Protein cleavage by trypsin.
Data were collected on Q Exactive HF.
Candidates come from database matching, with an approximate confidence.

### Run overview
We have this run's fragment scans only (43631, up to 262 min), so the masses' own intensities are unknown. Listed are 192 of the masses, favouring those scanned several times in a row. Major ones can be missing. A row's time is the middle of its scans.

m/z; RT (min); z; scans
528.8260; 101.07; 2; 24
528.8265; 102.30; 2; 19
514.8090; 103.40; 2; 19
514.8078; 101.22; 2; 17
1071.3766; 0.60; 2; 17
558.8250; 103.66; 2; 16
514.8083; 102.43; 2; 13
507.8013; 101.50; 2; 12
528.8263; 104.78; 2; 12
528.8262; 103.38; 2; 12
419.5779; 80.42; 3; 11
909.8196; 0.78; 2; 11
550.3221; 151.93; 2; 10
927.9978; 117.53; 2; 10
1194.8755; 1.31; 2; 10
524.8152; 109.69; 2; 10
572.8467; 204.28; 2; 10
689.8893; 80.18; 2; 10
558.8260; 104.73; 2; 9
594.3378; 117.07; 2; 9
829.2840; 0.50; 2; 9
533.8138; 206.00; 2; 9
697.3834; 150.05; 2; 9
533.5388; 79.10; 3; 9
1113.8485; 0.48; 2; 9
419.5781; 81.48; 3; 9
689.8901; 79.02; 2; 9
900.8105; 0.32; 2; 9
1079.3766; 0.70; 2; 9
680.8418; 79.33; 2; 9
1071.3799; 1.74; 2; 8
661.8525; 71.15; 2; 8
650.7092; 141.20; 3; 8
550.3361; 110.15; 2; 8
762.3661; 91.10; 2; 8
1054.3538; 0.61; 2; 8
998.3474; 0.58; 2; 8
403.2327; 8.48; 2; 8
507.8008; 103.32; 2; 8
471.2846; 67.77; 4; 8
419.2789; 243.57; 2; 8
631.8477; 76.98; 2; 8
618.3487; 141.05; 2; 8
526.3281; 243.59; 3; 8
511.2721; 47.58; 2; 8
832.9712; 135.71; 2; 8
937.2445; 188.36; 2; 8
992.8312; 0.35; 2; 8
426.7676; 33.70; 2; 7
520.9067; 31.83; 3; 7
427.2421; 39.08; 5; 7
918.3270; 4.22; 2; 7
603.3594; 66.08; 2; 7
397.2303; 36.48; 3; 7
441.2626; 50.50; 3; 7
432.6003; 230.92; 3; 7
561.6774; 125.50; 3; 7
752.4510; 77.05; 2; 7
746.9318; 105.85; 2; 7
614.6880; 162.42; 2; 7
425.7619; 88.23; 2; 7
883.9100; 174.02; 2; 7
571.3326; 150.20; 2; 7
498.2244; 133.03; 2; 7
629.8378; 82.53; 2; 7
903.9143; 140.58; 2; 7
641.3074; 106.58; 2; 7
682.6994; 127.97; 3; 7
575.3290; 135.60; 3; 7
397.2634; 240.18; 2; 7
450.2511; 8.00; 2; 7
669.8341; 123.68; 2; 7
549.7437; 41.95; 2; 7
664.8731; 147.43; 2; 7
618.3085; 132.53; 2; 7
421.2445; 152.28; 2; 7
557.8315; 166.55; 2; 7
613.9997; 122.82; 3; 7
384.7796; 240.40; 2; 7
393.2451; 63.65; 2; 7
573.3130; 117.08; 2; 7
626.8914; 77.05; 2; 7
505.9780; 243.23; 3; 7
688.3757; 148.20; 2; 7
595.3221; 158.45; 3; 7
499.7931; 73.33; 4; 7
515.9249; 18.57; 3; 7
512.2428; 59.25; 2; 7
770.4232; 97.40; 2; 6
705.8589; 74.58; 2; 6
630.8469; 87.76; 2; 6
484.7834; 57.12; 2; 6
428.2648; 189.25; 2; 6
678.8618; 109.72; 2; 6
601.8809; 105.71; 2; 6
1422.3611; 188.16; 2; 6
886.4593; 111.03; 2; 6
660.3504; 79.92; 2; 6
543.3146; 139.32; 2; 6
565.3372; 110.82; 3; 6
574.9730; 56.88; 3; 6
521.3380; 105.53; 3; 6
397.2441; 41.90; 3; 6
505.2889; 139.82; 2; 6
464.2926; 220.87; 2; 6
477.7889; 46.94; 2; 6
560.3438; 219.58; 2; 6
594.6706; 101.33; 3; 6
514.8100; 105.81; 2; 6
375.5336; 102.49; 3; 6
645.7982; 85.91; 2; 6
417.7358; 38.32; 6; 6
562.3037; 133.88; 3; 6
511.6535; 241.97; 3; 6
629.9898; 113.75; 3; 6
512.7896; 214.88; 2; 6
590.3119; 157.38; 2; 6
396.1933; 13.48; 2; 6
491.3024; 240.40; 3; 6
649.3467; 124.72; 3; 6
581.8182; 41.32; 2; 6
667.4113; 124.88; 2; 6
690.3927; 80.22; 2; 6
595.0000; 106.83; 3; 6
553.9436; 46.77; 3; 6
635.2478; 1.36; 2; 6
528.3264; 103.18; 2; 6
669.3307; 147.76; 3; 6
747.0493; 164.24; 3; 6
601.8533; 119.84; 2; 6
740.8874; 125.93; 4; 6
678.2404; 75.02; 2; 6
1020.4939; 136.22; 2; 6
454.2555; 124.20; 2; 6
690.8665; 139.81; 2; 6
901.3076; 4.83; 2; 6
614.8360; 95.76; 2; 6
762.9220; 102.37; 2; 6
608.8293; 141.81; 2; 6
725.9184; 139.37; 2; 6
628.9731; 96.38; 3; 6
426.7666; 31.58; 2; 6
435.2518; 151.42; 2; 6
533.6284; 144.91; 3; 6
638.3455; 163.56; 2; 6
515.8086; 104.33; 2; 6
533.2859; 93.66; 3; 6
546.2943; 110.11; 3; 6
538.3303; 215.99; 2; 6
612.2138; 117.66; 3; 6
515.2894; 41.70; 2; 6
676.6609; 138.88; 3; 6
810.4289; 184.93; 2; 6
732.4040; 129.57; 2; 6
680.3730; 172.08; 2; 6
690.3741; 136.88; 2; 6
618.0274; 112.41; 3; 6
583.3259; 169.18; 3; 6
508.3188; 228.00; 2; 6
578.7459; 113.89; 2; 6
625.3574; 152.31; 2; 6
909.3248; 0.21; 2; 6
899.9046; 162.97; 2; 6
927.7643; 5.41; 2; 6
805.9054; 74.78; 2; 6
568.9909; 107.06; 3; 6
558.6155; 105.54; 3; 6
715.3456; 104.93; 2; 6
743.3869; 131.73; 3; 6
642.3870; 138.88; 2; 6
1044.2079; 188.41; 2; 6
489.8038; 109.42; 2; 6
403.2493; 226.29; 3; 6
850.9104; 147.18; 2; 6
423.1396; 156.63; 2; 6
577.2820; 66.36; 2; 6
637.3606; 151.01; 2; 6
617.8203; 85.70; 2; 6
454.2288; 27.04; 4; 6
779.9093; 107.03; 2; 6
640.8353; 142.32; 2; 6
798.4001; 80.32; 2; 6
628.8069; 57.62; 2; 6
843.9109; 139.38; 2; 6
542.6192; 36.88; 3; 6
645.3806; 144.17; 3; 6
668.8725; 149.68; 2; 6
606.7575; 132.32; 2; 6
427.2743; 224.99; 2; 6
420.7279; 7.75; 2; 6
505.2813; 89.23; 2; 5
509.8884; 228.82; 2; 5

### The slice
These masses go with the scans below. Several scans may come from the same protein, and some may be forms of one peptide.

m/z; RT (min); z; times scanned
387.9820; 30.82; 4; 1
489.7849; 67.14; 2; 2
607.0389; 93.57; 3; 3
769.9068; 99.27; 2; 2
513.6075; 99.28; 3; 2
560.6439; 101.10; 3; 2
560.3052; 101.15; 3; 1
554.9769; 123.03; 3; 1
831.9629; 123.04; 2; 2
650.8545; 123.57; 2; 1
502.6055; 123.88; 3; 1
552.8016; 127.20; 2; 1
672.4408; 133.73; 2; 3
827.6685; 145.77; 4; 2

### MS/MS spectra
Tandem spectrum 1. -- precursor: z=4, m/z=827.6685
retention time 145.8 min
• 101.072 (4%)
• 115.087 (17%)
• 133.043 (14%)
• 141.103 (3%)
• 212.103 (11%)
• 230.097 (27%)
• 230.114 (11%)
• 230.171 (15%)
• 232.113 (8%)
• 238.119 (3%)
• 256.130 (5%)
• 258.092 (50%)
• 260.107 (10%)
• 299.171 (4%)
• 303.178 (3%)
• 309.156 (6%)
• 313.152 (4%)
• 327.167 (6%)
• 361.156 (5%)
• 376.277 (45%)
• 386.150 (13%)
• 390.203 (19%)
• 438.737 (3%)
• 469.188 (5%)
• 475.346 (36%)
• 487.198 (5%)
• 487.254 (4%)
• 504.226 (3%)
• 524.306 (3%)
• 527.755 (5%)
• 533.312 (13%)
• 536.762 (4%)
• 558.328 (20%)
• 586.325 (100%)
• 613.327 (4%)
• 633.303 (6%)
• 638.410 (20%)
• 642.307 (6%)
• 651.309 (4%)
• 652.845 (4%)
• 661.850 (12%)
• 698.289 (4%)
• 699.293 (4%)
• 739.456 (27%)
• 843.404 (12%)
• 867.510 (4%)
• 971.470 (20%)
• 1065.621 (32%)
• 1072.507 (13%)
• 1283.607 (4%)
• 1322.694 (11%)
Possible sequences: {"[+229.1629]-C[+57.0215]PVPC[+57.0215]QTQTVC[+57.0215]VTGPAPC[+57.0215]PTQTYVK[+229.1629]": "99%"}
What each peak is: {"101.072": "Q immonium", "133.043": "C(cam) immonium", "212.103": "internal QT-H2O", "230.097": "internal PC[+57.0215]-CO", "230.114": "internal QT", "230.171": "whole tag", "232.113": "internal VC[+57.0215]-CO", "238.119": "internal TGP-H2O", "256.130": "internal TGP", "258.092": "internal PC[+57.0215]", "260.107": "internal VC[+57.0215]", "309.156": "internal PTQ-H2O", "327.167": "internal PTQ", "361.156": "internal TVC[+57.0215]", "376.277": "y1", "386.150": "internal PC[+57.0215]Q", "390.203": "b1", "475.346": "y2", "487.198": "internal PC[+57.0215]QT", "487.254": "b2", "524.306": "y7-H2O²⁺", "533.312": "y7²⁺", "558.328": "a3", "586.325": "b3", "613.327": "y8²⁺", "638.410": "y3", "652.845": "y9-H2O²⁺", "661.850": "y9²⁺", "739.456": "y4", "843.404": "b5", "867.510": "y5", "971.470": "b6", "1065.621": "y7", "1072.507": "b7", "1283.607": "b9-H2O", "1322.694": "y9"}

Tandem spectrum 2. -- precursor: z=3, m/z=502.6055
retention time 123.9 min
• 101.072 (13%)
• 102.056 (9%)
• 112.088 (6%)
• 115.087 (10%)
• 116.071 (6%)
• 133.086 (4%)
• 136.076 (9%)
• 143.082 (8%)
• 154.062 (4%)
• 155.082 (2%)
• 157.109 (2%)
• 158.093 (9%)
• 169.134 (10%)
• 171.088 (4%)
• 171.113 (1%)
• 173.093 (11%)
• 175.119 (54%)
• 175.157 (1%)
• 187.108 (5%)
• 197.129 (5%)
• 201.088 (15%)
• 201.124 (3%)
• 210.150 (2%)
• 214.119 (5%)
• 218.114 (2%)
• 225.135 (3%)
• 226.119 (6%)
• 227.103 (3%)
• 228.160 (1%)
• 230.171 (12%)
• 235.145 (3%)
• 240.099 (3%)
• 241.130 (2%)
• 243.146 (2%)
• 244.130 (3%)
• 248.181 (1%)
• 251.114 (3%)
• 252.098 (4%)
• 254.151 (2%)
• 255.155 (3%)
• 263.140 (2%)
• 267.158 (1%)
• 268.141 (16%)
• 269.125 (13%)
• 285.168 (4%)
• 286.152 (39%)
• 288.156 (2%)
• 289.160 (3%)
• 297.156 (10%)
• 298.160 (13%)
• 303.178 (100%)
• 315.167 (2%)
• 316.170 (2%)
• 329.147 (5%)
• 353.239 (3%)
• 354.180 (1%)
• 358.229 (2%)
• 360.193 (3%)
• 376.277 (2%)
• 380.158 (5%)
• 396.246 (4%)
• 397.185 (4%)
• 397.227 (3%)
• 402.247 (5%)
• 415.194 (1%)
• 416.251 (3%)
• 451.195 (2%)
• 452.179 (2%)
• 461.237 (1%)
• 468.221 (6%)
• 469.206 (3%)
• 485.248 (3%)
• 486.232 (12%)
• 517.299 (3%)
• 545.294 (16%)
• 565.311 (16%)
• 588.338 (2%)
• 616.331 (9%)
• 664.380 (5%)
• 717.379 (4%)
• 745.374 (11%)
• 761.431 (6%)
Possible sequences: {"[+229.1629]-WEAEPVYVQR": "99%"}
What each peak is: {"101.072": "Q immonium", "102.056": "E immonium", "112.088": "R-NH3 immonium", "136.076": "Y immonium", "157.109": "y1-H2O", "158.093": "y1-NH3", "169.134": "internal PV-CO", "173.093": "internal EA-CO", "175.119": "y1", "197.129": "internal PV", "201.088": "internal EA", "227.103": "internal EP", "230.171": "whole tag", "235.145": "internal VY-CO", "263.140": "internal VY", "285.168": "y2-H2O", "286.152": "y2-NH3", "303.178": "y2", "360.193": "internal PVY", "402.247": "y3", "416.251": "b1", "517.299": "a2", "545.294": "b2", "565.311": "y4", "588.338": "a3", "616.331": "b3", "664.380": "y5", "717.379": "a4", "745.374": "b4", "761.431": "y6"}

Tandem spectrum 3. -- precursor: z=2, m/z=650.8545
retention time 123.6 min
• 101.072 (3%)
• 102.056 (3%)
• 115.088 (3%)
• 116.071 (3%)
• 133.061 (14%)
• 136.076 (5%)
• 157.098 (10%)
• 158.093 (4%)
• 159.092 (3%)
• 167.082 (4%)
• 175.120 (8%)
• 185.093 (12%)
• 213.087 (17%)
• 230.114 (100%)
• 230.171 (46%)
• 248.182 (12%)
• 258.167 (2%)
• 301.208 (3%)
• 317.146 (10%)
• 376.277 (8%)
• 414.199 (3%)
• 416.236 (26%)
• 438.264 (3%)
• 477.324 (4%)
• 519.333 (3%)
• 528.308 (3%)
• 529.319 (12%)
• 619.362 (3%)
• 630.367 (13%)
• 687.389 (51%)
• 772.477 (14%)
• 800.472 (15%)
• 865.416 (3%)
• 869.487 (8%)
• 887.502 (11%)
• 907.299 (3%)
Possible sequences: {"[+229.1629]-ADLTGISPSPN": "99%"}
What each peak is: {"133.061": "y1", "157.098": "internal SP-CO", "167.082": "internal SP-H2O", "185.093": "internal SP", "213.087": "y2-NH3", "230.114": "y2", "230.171": "whole tag", "301.208": "b1", "317.146": "y3", "414.199": "y4", "416.236": "b2", "529.319": "b3", "630.367": "b4", "687.389": "b5", "772.477": "a6", "800.472": "b6", "869.487": "b7-H2O", "887.502": "b7"}

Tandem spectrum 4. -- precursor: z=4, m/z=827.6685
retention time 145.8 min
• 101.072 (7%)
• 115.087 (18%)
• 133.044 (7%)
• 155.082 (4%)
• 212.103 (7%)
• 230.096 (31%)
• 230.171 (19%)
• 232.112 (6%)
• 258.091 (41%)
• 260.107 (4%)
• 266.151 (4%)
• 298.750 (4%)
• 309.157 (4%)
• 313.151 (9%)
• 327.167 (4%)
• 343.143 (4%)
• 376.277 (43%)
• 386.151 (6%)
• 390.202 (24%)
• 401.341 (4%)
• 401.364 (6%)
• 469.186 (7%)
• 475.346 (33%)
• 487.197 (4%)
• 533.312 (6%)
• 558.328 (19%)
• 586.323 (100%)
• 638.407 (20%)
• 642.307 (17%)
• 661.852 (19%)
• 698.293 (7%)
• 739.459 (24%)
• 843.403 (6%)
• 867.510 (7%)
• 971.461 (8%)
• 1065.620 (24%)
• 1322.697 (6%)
Same precursor as scan 1 and at about the same time. The peaks in common include scan 1's y2, y3, y4, y5, y7, y7²⁺, y9 and y9²⁺.
Possible sequences: {"[+229.1629]-C[+57.0215]PVPC[+57.0215]QTQTVC[+57.0215]VTGPAPC[+57.0215]PTQTYVK[+229.1629]": "90%"}
What each peak is: {"101.072": "Q immonium", "133.044": "C(cam) immonium", "155.082": "internal GP", "230.096": "internal PC[+57.0215]-CO", "230.171": "whole tag", "232.112": "internal VC[+57.0215]-CO", "258.091": "internal PC[+57.0215]", "260.107": "internal VC[+57.0215]", "266.151": "internal PAP", "309.157": "internal PTQ-H2O", "327.167": "internal PTQ", "376.277": "y1", "386.151": "internal PC[+57.0215]Q", "390.202": "b1", "475.346": "y2", "487.197": "internal PC[+57.0215]QT", "533.312": "y7²⁺", "558.328": "a3", "586.323": "b3", "638.407": "y3", "661.852": "y9²⁺", "739.459": "y4", "843.403": "b5", "867.510": "y5", "971.461": "b6", "1065.620": "y7", "1322.697": "y9"}

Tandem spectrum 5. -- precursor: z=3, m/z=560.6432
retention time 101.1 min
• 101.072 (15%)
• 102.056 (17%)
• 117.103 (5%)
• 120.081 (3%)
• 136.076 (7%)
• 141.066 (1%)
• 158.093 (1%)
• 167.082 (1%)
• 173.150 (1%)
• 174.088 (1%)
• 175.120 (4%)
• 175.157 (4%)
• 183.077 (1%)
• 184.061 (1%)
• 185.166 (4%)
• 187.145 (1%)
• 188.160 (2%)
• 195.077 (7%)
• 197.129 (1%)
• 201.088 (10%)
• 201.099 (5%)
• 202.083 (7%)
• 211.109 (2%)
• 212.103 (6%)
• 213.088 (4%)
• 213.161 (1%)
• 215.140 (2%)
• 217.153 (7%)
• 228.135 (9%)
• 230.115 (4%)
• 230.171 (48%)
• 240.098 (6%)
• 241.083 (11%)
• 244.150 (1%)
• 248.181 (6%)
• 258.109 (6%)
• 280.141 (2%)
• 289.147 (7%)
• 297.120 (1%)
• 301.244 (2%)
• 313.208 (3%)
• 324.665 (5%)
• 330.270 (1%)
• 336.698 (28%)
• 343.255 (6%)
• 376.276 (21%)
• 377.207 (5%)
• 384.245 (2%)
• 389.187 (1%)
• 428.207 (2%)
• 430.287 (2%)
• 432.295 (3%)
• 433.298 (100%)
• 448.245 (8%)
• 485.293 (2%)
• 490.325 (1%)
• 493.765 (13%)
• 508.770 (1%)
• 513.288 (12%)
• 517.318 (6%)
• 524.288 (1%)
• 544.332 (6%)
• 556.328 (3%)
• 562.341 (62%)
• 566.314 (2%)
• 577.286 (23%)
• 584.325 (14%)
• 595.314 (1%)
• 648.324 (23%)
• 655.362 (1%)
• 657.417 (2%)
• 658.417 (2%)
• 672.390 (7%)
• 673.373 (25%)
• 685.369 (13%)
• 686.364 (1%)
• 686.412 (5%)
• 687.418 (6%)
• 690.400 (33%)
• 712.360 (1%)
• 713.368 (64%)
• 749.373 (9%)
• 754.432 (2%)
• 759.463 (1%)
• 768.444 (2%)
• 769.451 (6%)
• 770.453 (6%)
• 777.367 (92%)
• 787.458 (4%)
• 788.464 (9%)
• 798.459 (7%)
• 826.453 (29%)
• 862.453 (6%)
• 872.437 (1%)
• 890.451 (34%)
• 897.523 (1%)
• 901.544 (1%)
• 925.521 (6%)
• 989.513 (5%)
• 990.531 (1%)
Possible sequences: {"[+229.1629]-M[+15.9949]AEAELVQEGK[+229.1629] selected as M+1": "99%"}
What each peak is: {"101.072": "Q immonium", "102.056": "E immonium", "183.077": "internal AE-H2O", "185.166": "internal LV-CO", "201.088": "internal AE", "213.161": "internal LV", "217.153": "y2²⁺", "228.135": "internal VQ", "230.115": "internal QE-CO", "230.171": "whole tag", "240.098": "internal QE-H2O", "258.109": "internal QE", "336.698": "y4-H2O²⁺", "376.276": "y1", "377.207": "b1", "384.245": "b2-CH4SO", "433.298": "y2", "448.245": "b2", "513.288": "b3-CH4SO", "544.332": "y3-H2O", "562.341": "y3", "577.286": "b3", "584.325": "b4-CH4SO", "648.324": "b4", "672.390": "y4-H2O", "673.373": "y4-NH3", "690.400": "y4", "713.368": "b5-CH4SO", "749.373": "a5", "777.367": "b5", "826.453": "b6-CH4SO", "862.453": "a6", "872.437": "b6-H2O", "890.451": "b6", "925.521": "b7-CH4SO", "989.513": "b7"}

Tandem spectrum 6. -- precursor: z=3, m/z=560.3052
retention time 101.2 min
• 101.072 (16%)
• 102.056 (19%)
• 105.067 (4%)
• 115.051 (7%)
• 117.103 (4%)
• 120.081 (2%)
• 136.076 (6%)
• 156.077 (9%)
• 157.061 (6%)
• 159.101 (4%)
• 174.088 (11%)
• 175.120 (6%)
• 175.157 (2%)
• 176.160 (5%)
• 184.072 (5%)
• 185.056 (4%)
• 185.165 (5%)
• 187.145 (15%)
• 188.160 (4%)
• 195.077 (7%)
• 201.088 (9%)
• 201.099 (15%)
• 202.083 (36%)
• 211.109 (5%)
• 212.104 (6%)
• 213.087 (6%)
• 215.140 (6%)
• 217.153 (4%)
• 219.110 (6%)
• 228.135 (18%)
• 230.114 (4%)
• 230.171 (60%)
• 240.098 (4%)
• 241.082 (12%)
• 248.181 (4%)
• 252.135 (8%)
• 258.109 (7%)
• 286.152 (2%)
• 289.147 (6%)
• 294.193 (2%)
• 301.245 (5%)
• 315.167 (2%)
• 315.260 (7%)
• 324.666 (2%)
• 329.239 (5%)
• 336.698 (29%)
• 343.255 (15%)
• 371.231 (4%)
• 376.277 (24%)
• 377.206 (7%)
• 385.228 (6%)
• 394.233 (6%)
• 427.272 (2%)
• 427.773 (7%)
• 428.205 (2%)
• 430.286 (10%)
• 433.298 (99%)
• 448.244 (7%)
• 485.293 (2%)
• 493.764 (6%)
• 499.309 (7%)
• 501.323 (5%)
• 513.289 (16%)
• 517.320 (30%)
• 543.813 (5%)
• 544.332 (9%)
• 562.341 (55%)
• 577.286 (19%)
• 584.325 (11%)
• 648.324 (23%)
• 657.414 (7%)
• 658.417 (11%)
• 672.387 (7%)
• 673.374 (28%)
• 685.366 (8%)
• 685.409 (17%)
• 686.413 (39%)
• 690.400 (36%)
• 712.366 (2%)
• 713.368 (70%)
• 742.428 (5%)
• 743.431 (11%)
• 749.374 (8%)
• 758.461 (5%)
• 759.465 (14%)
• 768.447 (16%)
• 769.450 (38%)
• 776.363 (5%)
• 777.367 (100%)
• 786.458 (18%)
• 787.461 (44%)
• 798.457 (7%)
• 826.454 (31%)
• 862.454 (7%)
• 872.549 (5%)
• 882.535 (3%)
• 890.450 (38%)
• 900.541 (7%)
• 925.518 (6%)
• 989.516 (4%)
Possible sequences: {"[+229.1629]-M[+15.9949]AEAELVQEGK[+229.1629]": "90%"}
What each peak is: {"101.072": "Q immonium", "102.056": "E immonium", "217.153": "y2²⁺", "230.171": "whole tag", "336.698": "y4-H2O²⁺", "376.277": "y1", "377.206": "b1", "433.298": "y2", "448.244": "b2", "513.289": "b3-CH4SO", "544.332": "y3-H2O", "562.341": "y3", "577.286": "b3", "584.325": "b4-CH4SO", "648.324": "b4", "672.387": "y4-H2O", "673.374": "y4-NH3", "690.400": "y4", "713.368": "b5-CH4SO", "749.374": "a5", "777.367": "b5", "826.454": "b6-CH4SO", "862.454": "a6", "890.450": "b6", "925.518": "b7-CH4SO", "989.516": "b7"}

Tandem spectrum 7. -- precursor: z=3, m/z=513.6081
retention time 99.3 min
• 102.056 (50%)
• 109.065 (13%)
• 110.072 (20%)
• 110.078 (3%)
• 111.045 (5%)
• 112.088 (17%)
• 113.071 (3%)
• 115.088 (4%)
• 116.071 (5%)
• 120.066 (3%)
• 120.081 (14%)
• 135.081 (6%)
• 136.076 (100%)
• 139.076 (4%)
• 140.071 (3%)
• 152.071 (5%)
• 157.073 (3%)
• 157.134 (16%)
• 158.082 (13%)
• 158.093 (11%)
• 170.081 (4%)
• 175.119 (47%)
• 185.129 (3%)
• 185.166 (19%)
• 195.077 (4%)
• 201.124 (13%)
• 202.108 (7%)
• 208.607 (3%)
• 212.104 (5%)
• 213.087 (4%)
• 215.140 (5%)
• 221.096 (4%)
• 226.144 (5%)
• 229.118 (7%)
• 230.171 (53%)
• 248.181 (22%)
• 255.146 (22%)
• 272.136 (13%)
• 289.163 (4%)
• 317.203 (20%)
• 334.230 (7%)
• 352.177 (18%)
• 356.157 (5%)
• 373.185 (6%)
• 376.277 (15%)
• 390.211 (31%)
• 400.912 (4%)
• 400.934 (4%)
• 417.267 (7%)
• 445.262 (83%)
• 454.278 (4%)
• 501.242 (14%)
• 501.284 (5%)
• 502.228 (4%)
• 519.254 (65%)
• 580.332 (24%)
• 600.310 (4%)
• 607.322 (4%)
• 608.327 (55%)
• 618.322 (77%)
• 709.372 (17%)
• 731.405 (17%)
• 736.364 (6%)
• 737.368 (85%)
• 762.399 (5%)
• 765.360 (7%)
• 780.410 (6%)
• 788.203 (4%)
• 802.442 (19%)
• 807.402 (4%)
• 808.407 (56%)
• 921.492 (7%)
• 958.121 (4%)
Possible sequences: {"[+229.1629]-SQYEALVETNR": "99%"}
What each peak is: {"102.056": "E immonium", "112.088": "R-NH3 immonium", "136.076": "Y immonium", "157.134": "internal AL-CO", "158.093": "y1-NH3", "175.119": "y1", "185.129": "internal AL", "201.124": "internal VE-CO", "229.118": "internal VE", "230.171": "whole tag", "272.136": "y2-NH3", "289.163": "y2", "317.203": "b1", "373.185": "y3-NH3", "390.211": "y3", "417.267": "a2", "445.262": "b2", "501.242": "y4-H2O", "502.228": "y4-NH3", "519.254": "y4", "580.332": "a3", "600.310": "y5-H2O", "608.327": "b3", "618.322": "y5", "709.372": "a4", "731.405": "y6", "737.368": "b4", "780.410": "a5", "802.442": "y7", "808.407": "b5", "921.492": "b6"}

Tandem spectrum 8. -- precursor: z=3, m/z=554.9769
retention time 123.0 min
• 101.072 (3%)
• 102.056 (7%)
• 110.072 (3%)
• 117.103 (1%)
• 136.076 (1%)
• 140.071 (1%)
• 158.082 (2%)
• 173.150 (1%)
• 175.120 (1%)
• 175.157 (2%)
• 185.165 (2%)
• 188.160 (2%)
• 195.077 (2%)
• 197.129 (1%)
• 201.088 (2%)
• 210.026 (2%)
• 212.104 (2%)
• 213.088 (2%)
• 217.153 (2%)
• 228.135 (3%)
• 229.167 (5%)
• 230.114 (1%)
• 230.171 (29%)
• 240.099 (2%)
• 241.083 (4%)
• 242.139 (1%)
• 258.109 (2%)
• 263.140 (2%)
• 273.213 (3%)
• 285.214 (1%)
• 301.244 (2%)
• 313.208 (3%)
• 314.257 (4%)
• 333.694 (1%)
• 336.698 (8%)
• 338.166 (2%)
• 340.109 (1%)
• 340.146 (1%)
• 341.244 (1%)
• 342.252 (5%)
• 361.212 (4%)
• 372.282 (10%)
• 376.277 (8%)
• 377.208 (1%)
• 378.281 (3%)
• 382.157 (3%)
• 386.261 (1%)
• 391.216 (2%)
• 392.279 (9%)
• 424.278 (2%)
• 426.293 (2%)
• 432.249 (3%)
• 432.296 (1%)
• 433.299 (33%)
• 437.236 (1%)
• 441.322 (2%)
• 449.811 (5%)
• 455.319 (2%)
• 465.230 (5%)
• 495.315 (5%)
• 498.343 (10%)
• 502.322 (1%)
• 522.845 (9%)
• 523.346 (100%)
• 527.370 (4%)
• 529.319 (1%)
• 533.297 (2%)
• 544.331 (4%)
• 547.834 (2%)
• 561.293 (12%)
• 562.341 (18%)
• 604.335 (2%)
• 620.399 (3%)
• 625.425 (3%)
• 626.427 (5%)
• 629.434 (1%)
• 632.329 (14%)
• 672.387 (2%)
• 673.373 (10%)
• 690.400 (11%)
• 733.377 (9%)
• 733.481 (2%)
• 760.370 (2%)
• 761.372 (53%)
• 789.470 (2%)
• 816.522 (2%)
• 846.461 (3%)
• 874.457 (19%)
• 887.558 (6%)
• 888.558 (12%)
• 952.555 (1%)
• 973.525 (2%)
Against scan 6, the neutral mass is about 15.98 Da lighter. Shared peaks include that scan's y1, y2, y2²⁺, y3 and y4. Shifted by that mass: that scan's b1 to 361.212, b2 to 432.249, b3 to 561.293, b4 to 632.329, b5 to 761.372.
Possible sequences: {"[+229.1629]-MAEAELVQEGK[+229.1629]": "99%"}
What each peak is: {"101.072": "Q immonium", "102.056": "E immonium", "217.153": "y2²⁺", "230.171": "whole tag", "336.698": "y4-H2O²⁺", "361.212": "b1", "376.277": "y1", "432.249": "b2", "433.299": "y2", "533.297": "a3", "544.331": "y3-H2O", "561.293": "b3", "562.341": "y3", "604.335": "a4", "632.329": "b4", "672.387": "y4-H2O", "673.373": "y4-NH3", "690.400": "y4", "733.377": "a5", "761.372": "b5", "789.470": "y5", "846.461": "a6", "874.457": "b6", "973.525": "b7"}

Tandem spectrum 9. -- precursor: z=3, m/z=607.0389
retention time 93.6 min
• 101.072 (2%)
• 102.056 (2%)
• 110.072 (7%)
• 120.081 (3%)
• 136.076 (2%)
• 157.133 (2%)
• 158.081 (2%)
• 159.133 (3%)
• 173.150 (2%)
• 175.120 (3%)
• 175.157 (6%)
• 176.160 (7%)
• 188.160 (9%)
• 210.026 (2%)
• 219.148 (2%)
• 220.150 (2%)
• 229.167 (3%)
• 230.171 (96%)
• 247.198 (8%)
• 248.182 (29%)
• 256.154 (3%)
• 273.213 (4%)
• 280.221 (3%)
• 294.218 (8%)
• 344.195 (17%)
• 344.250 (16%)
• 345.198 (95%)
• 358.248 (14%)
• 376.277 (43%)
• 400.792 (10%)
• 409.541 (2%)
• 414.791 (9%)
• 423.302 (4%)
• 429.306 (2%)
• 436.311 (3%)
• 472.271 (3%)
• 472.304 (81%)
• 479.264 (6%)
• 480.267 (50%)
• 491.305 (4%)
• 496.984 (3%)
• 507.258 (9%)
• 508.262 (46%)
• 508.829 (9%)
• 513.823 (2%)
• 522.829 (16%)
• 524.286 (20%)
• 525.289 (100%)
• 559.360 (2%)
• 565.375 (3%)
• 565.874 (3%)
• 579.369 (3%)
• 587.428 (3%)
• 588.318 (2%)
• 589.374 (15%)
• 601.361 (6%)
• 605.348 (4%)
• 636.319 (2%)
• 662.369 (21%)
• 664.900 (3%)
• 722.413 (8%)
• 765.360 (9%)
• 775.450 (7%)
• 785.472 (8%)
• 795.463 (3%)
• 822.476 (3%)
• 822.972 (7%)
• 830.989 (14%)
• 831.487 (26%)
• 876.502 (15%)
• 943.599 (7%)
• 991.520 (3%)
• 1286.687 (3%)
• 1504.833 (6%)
Possible sequences: {"[+229.1629]-K[+229.1629]QLDTLGNDK[+229.1629]": "99%"}
What each peak is: {"101.072": "Q immonium", "230.171": "whole tag", "294.218": "b1²⁺", "358.248": "b2²⁺", "376.277": "y1", "414.791": "b3²⁺", "472.304": "b4²⁺", "491.305": "y2", "513.823": "b5-H2O²⁺", "522.829": "b5²⁺", "579.369": "b6²⁺", "587.428": "b1", "588.318": "y3-NH3", "601.361": "prec-NH3³⁺", "605.348": "y3", "662.369": "y4", "664.900": "b8²⁺", "722.413": "b9²⁺", "775.450": "y5", "876.502": "y6", "943.599": "b4", "991.520": "y7"}

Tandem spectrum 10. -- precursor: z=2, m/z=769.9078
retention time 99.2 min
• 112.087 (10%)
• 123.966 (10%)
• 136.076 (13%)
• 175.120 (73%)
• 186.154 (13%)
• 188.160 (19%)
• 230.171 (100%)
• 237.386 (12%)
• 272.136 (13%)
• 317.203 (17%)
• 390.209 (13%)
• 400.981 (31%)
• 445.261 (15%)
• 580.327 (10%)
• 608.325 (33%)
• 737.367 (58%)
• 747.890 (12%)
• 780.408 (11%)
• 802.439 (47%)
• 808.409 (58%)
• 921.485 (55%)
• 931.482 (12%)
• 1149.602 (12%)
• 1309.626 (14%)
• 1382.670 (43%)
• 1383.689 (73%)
Same neutral mass as scan 7, in a different charge state and at about the same time. Shared peaks include that scan's b2, b3, b4, b5, b6, y1, y3 and y7.
Possible sequences: {"[+229.1629]-SQYEALVETNR": "99%"}
What each peak is: {"112.087": "R-NH3 immonium", "136.076": "Y immonium", "175.120": "y1", "230.171": "whole tag", "272.136": "y2-NH3", "317.203": "b1", "390.209": "y3", "445.261": "b2", "580.327": "a3", "608.325": "b3", "737.367": "b4", "780.408": "a5", "802.439": "y7", "808.409": "b5", "921.485": "b6", "931.482": "y8", "1149.602": "b8"}

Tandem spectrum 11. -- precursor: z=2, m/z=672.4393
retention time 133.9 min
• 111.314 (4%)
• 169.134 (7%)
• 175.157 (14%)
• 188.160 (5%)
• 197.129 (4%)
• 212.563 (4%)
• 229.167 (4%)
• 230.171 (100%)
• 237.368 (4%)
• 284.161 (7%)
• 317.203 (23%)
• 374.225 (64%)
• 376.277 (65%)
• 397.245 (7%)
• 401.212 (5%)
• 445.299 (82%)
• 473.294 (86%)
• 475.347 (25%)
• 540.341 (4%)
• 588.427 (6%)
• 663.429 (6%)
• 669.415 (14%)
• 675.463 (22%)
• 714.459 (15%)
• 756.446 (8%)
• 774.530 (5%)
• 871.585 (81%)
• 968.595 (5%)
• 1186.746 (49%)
Possible sequences: {"[+229.1629]-SGVPVSLVK[+229.1629]": "99%"}
What each peak is: {"169.134": "internal VP-CO", "197.129": "internal VP", "230.171": "whole tag", "284.161": "internal PVS", "317.203": "b1", "374.225": "b2", "376.277": "y1", "397.245": "internal PVSL", "445.299": "a3", "473.294": "b3", "475.347": "y2", "588.427": "y3", "663.429": "prec-H2O²⁺", "669.415": "b5", "675.463": "y4", "756.446": "b6", "774.530": "y5", "871.585": "y6", "968.595": "b8"}

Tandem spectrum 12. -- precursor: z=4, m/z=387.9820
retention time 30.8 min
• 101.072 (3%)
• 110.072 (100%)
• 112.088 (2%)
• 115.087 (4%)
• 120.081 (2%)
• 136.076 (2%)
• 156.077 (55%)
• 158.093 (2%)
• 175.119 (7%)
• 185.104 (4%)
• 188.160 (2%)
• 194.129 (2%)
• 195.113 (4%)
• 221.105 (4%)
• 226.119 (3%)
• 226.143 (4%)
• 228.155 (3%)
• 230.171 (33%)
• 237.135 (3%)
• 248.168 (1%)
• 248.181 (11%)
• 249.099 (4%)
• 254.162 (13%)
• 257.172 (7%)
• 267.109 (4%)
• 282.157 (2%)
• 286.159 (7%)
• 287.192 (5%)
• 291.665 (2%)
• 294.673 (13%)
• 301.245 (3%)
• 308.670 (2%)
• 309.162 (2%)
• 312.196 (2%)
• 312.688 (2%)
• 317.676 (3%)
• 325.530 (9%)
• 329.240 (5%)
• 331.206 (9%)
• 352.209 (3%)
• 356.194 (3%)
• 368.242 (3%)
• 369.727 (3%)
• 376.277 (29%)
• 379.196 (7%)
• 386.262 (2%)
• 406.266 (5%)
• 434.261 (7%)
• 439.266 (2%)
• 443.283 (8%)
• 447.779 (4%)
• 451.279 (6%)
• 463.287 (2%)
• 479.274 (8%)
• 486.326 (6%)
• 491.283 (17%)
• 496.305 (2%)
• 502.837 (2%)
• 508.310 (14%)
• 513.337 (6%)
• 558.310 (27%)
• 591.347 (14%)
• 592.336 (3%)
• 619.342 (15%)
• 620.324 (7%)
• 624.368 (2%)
Possible sequences: {"[+229.1629]-VNDPRPQHK[+229.1629]": "99%"}
What each peak is: {"101.072": "Q immonium", "110.072": "H immonium", "112.088": "R-NH3 immonium", "230.171": "whole tag", "257.172": "y2²⁺", "301.245": "a1", "312.688": "y3-NH3²⁺", "329.240": "b1", "331.206": "y6³⁺", "369.727": "y4²⁺", "376.277": "y1", "439.266": "y5-NH3²⁺", "443.283": "b2", "447.779": "y5²⁺", "479.274": "internal PRPQ", "496.305": "y6²⁺", "513.337": "y2", "558.310": "b3", "624.368": "y3-NH3"}

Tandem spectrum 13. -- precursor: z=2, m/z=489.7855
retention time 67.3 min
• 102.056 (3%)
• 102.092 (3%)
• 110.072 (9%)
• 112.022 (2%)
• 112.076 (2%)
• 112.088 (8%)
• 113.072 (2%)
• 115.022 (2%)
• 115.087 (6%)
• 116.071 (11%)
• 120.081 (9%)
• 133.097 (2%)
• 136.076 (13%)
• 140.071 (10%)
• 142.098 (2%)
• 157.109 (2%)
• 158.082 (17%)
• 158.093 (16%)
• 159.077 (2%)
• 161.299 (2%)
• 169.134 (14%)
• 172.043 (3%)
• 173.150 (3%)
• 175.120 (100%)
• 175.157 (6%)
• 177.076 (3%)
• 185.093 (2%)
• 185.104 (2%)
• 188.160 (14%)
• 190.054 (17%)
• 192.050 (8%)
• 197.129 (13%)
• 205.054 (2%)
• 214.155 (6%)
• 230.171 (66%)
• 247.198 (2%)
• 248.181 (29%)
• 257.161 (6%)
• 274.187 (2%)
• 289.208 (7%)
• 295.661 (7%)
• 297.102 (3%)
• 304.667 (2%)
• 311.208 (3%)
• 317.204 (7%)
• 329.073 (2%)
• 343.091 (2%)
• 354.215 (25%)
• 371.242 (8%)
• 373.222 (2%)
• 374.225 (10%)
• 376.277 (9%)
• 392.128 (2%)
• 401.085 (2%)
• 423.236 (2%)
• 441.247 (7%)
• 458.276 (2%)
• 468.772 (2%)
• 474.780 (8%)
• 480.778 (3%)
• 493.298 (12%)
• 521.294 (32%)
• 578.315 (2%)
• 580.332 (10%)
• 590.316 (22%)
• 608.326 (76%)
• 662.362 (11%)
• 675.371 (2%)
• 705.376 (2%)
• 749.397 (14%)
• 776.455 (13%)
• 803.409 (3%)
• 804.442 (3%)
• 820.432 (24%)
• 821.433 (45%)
Possible sequences: {"[+229.1629]-SGFSPVR": "99%"}
What each peak is: {"112.088": "R-NH3 immonium", "120.081": "F immonium", "157.109": "y1-H2O", "158.093": "y1-NH3", "169.134": "internal PV-CO", "175.120": "y1", "185.093": "internal SP", "197.129": "internal PV", "230.171": "whole tag", "257.161": "y2-NH3", "274.187": "y2", "289.208": "a1", "317.204": "b1", "354.215": "y3-NH3", "371.242": "y3", "374.225": "b2", "441.247": "y4-NH3", "458.276": "y4", "480.778": "prec-H2O²⁺", "493.298": "a3", "521.294": "b3", "580.332": "a4", "590.316": "b4-H2O", "608.326": "b4", "662.362": "y6", "705.376": "b5", "776.455": "a6", "804.442": "b6"}

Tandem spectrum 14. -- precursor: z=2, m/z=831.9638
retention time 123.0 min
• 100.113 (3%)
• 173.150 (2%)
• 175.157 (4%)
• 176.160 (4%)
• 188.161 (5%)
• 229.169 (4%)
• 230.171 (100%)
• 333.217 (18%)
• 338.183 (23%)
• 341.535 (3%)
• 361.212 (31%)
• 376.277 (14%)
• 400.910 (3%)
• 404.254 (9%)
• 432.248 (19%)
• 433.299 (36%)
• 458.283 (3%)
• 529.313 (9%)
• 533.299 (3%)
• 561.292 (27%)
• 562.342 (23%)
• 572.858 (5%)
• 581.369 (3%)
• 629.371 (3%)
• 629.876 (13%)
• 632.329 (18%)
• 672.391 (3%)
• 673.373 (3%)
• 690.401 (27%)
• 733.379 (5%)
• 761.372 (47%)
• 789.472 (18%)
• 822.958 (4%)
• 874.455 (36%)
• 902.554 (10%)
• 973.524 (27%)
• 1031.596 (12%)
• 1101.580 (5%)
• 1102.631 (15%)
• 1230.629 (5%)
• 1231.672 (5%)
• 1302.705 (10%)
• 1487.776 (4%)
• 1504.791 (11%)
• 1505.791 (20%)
Same neutral mass as scan 8, at another charge and at about the same time. Recurring here: that scan's b5, b6, b7, y1, y2, y3, y4 and y5.
Possible sequences: {"[+229.1629]-MAEAELVQEGK[+229.1629]": "99%"}
What each peak is: {"230.171": "whole tag", "333.217": "a1", "361.212": "b1", "376.277": "y1", "404.254": "a2", "432.248": "b2", "433.299": "y2", "533.299": "a3", "561.292": "b3", "562.342": "y3", "632.329": "b4", "672.391": "y4-H2O", "673.373": "y4-NH3", "690.401": "y4", "733.379": "a5", "761.372": "b5", "789.472": "y5", "822.958": "prec-H2O²⁺", "874.455": "b6", "902.554": "y6", "973.524": "b7", "1031.596": "y7", "1101.580": "b8", "1102.631": "y8", "1230.629": "b9", "1231.672": "y9", "1302.705": "y10"}

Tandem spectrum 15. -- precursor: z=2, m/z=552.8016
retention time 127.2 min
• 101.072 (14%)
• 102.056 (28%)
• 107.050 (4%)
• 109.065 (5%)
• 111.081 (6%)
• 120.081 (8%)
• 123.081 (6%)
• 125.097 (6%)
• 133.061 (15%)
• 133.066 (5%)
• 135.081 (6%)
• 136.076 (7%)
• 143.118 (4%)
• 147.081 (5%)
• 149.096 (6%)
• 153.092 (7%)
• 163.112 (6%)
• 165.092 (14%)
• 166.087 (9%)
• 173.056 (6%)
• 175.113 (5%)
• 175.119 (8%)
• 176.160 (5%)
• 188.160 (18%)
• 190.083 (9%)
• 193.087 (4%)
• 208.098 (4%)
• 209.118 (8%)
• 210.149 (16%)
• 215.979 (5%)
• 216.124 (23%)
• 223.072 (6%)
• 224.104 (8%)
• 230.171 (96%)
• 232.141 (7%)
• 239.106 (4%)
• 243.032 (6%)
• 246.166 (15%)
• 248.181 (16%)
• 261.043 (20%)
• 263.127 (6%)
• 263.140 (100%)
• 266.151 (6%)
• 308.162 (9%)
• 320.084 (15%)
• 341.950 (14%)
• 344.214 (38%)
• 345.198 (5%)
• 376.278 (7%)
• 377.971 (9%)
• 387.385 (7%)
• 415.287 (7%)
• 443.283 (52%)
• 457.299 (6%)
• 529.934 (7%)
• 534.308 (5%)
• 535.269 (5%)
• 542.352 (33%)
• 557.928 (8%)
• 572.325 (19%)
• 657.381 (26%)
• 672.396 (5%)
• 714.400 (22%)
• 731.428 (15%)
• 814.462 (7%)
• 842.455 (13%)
Possible sequences: {"[+229.1629]-NVVDGQPF": "99%"}
What each peak is: {"101.072": "Q immonium", "120.081": "F immonium", "166.087": "y1", "230.171": "whole tag", "263.140": "y2", "344.214": "b1", "415.287": "a2", "443.283": "b2", "542.352": "b3", "657.381": "b4", "714.400": "b5", "814.462": "a6", "842.455": "b6"}

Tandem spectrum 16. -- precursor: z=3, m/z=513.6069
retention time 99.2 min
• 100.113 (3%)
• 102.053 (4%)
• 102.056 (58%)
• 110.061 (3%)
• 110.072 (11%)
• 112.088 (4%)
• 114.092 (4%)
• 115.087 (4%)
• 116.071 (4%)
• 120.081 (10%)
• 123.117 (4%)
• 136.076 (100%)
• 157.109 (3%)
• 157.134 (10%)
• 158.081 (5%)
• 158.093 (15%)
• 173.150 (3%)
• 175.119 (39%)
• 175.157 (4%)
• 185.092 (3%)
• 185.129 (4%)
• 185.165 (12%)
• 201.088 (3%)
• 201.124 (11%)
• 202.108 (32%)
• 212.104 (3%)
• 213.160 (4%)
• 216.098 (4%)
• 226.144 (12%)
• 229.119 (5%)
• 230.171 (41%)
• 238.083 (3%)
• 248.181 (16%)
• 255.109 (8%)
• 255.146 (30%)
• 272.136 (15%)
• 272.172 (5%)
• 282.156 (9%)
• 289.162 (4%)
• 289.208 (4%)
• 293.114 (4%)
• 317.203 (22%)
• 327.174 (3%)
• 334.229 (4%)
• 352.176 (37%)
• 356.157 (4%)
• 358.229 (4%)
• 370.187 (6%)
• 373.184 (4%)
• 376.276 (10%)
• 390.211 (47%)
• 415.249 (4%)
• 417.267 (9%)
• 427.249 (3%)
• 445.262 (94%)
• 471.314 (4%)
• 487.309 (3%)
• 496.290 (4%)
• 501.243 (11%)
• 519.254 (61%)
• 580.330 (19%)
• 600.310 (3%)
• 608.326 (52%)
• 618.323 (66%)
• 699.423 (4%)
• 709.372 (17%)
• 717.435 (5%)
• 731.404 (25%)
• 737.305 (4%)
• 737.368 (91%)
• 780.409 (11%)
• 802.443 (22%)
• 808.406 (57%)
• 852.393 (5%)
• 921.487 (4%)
Same neutral mass as scan 10, at another charge and at about the same time. The peaks in common include scan 10's b2, b3, b4, b5, b6, y1, y3 and y7.
Possible sequences: {"[+229.1629]-SQYEALVETNR": "99%"}
What each peak is: {"102.056": "E immonium", "112.088": "R-NH3 immonium", "136.076": "Y immonium", "157.109": "y1-H2O", "157.134": "internal AL-CO", "158.093": "y1-NH3", "175.119": "y1", "185.129": "internal AL", "185.165": "internal LV-CO", "201.088": "internal EA", "201.124": "internal VE-CO", "213.160": "internal LV", "216.098": "internal TN", "229.119": "internal VE", "230.171": "whole tag", "272.136": "y2-NH3", "289.162": "y2", "289.208": "a1", "293.114": "internal YE", "317.203": "b1", "373.184": "y3-NH3", "390.211": "y3", "417.267": "a2", "427.249": "b2-H2O", "445.262": "b2", "501.243": "y4-H2O", "519.254": "y4", "580.330": "a3", "600.310": "y5-H2O", "608.326": "b3", "618.323": "y5", "709.372": "a4", "731.404": "y6", "737.368": "b4", "780.409": "a5", "802.443": "y7", "808.406": "b5", "921.487": "b6"}

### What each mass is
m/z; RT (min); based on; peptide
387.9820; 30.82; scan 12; [+229.1629]-VNDPRPQHK[+229.1629]
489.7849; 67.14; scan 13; [+229.1629]-SGFSPVR
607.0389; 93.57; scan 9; [+229.1629]-K[+229.1629]QLDTLGNDK[+229.1629]
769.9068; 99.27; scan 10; [+229.1629]-SQYEALVETNR
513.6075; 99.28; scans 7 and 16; [+229.1629]-SQYEALVETNR
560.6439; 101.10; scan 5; [+229.1629]-M[+15.9949]AEAELVQEGK[+229.1629] selected as M+1
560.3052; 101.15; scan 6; [+229.1629]-M[+15.9949]AEAELVQEGK[+229.1629]
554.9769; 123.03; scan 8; [+229.1629]-MAEAELVQEGK[+229.1629]
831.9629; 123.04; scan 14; [+229.1629]-MAEAELVQEGK[+229.1629]
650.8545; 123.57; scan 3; [+229.1629]-ADLTGISPSPN
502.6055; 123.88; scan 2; [+229.1629]-WEAEPVYVQR
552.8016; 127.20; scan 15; [+229.1629]-NVVDGQPF
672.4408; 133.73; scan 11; [+229.1629]-SGVPVSLVK[+229.1629]
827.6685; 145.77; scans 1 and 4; [+229.1629]-C[+57.0215]PVPC[+57.0215]QTQTVC[+57.0215]VTGPAPC[+57.0215]PTQTYVK[+229.1629]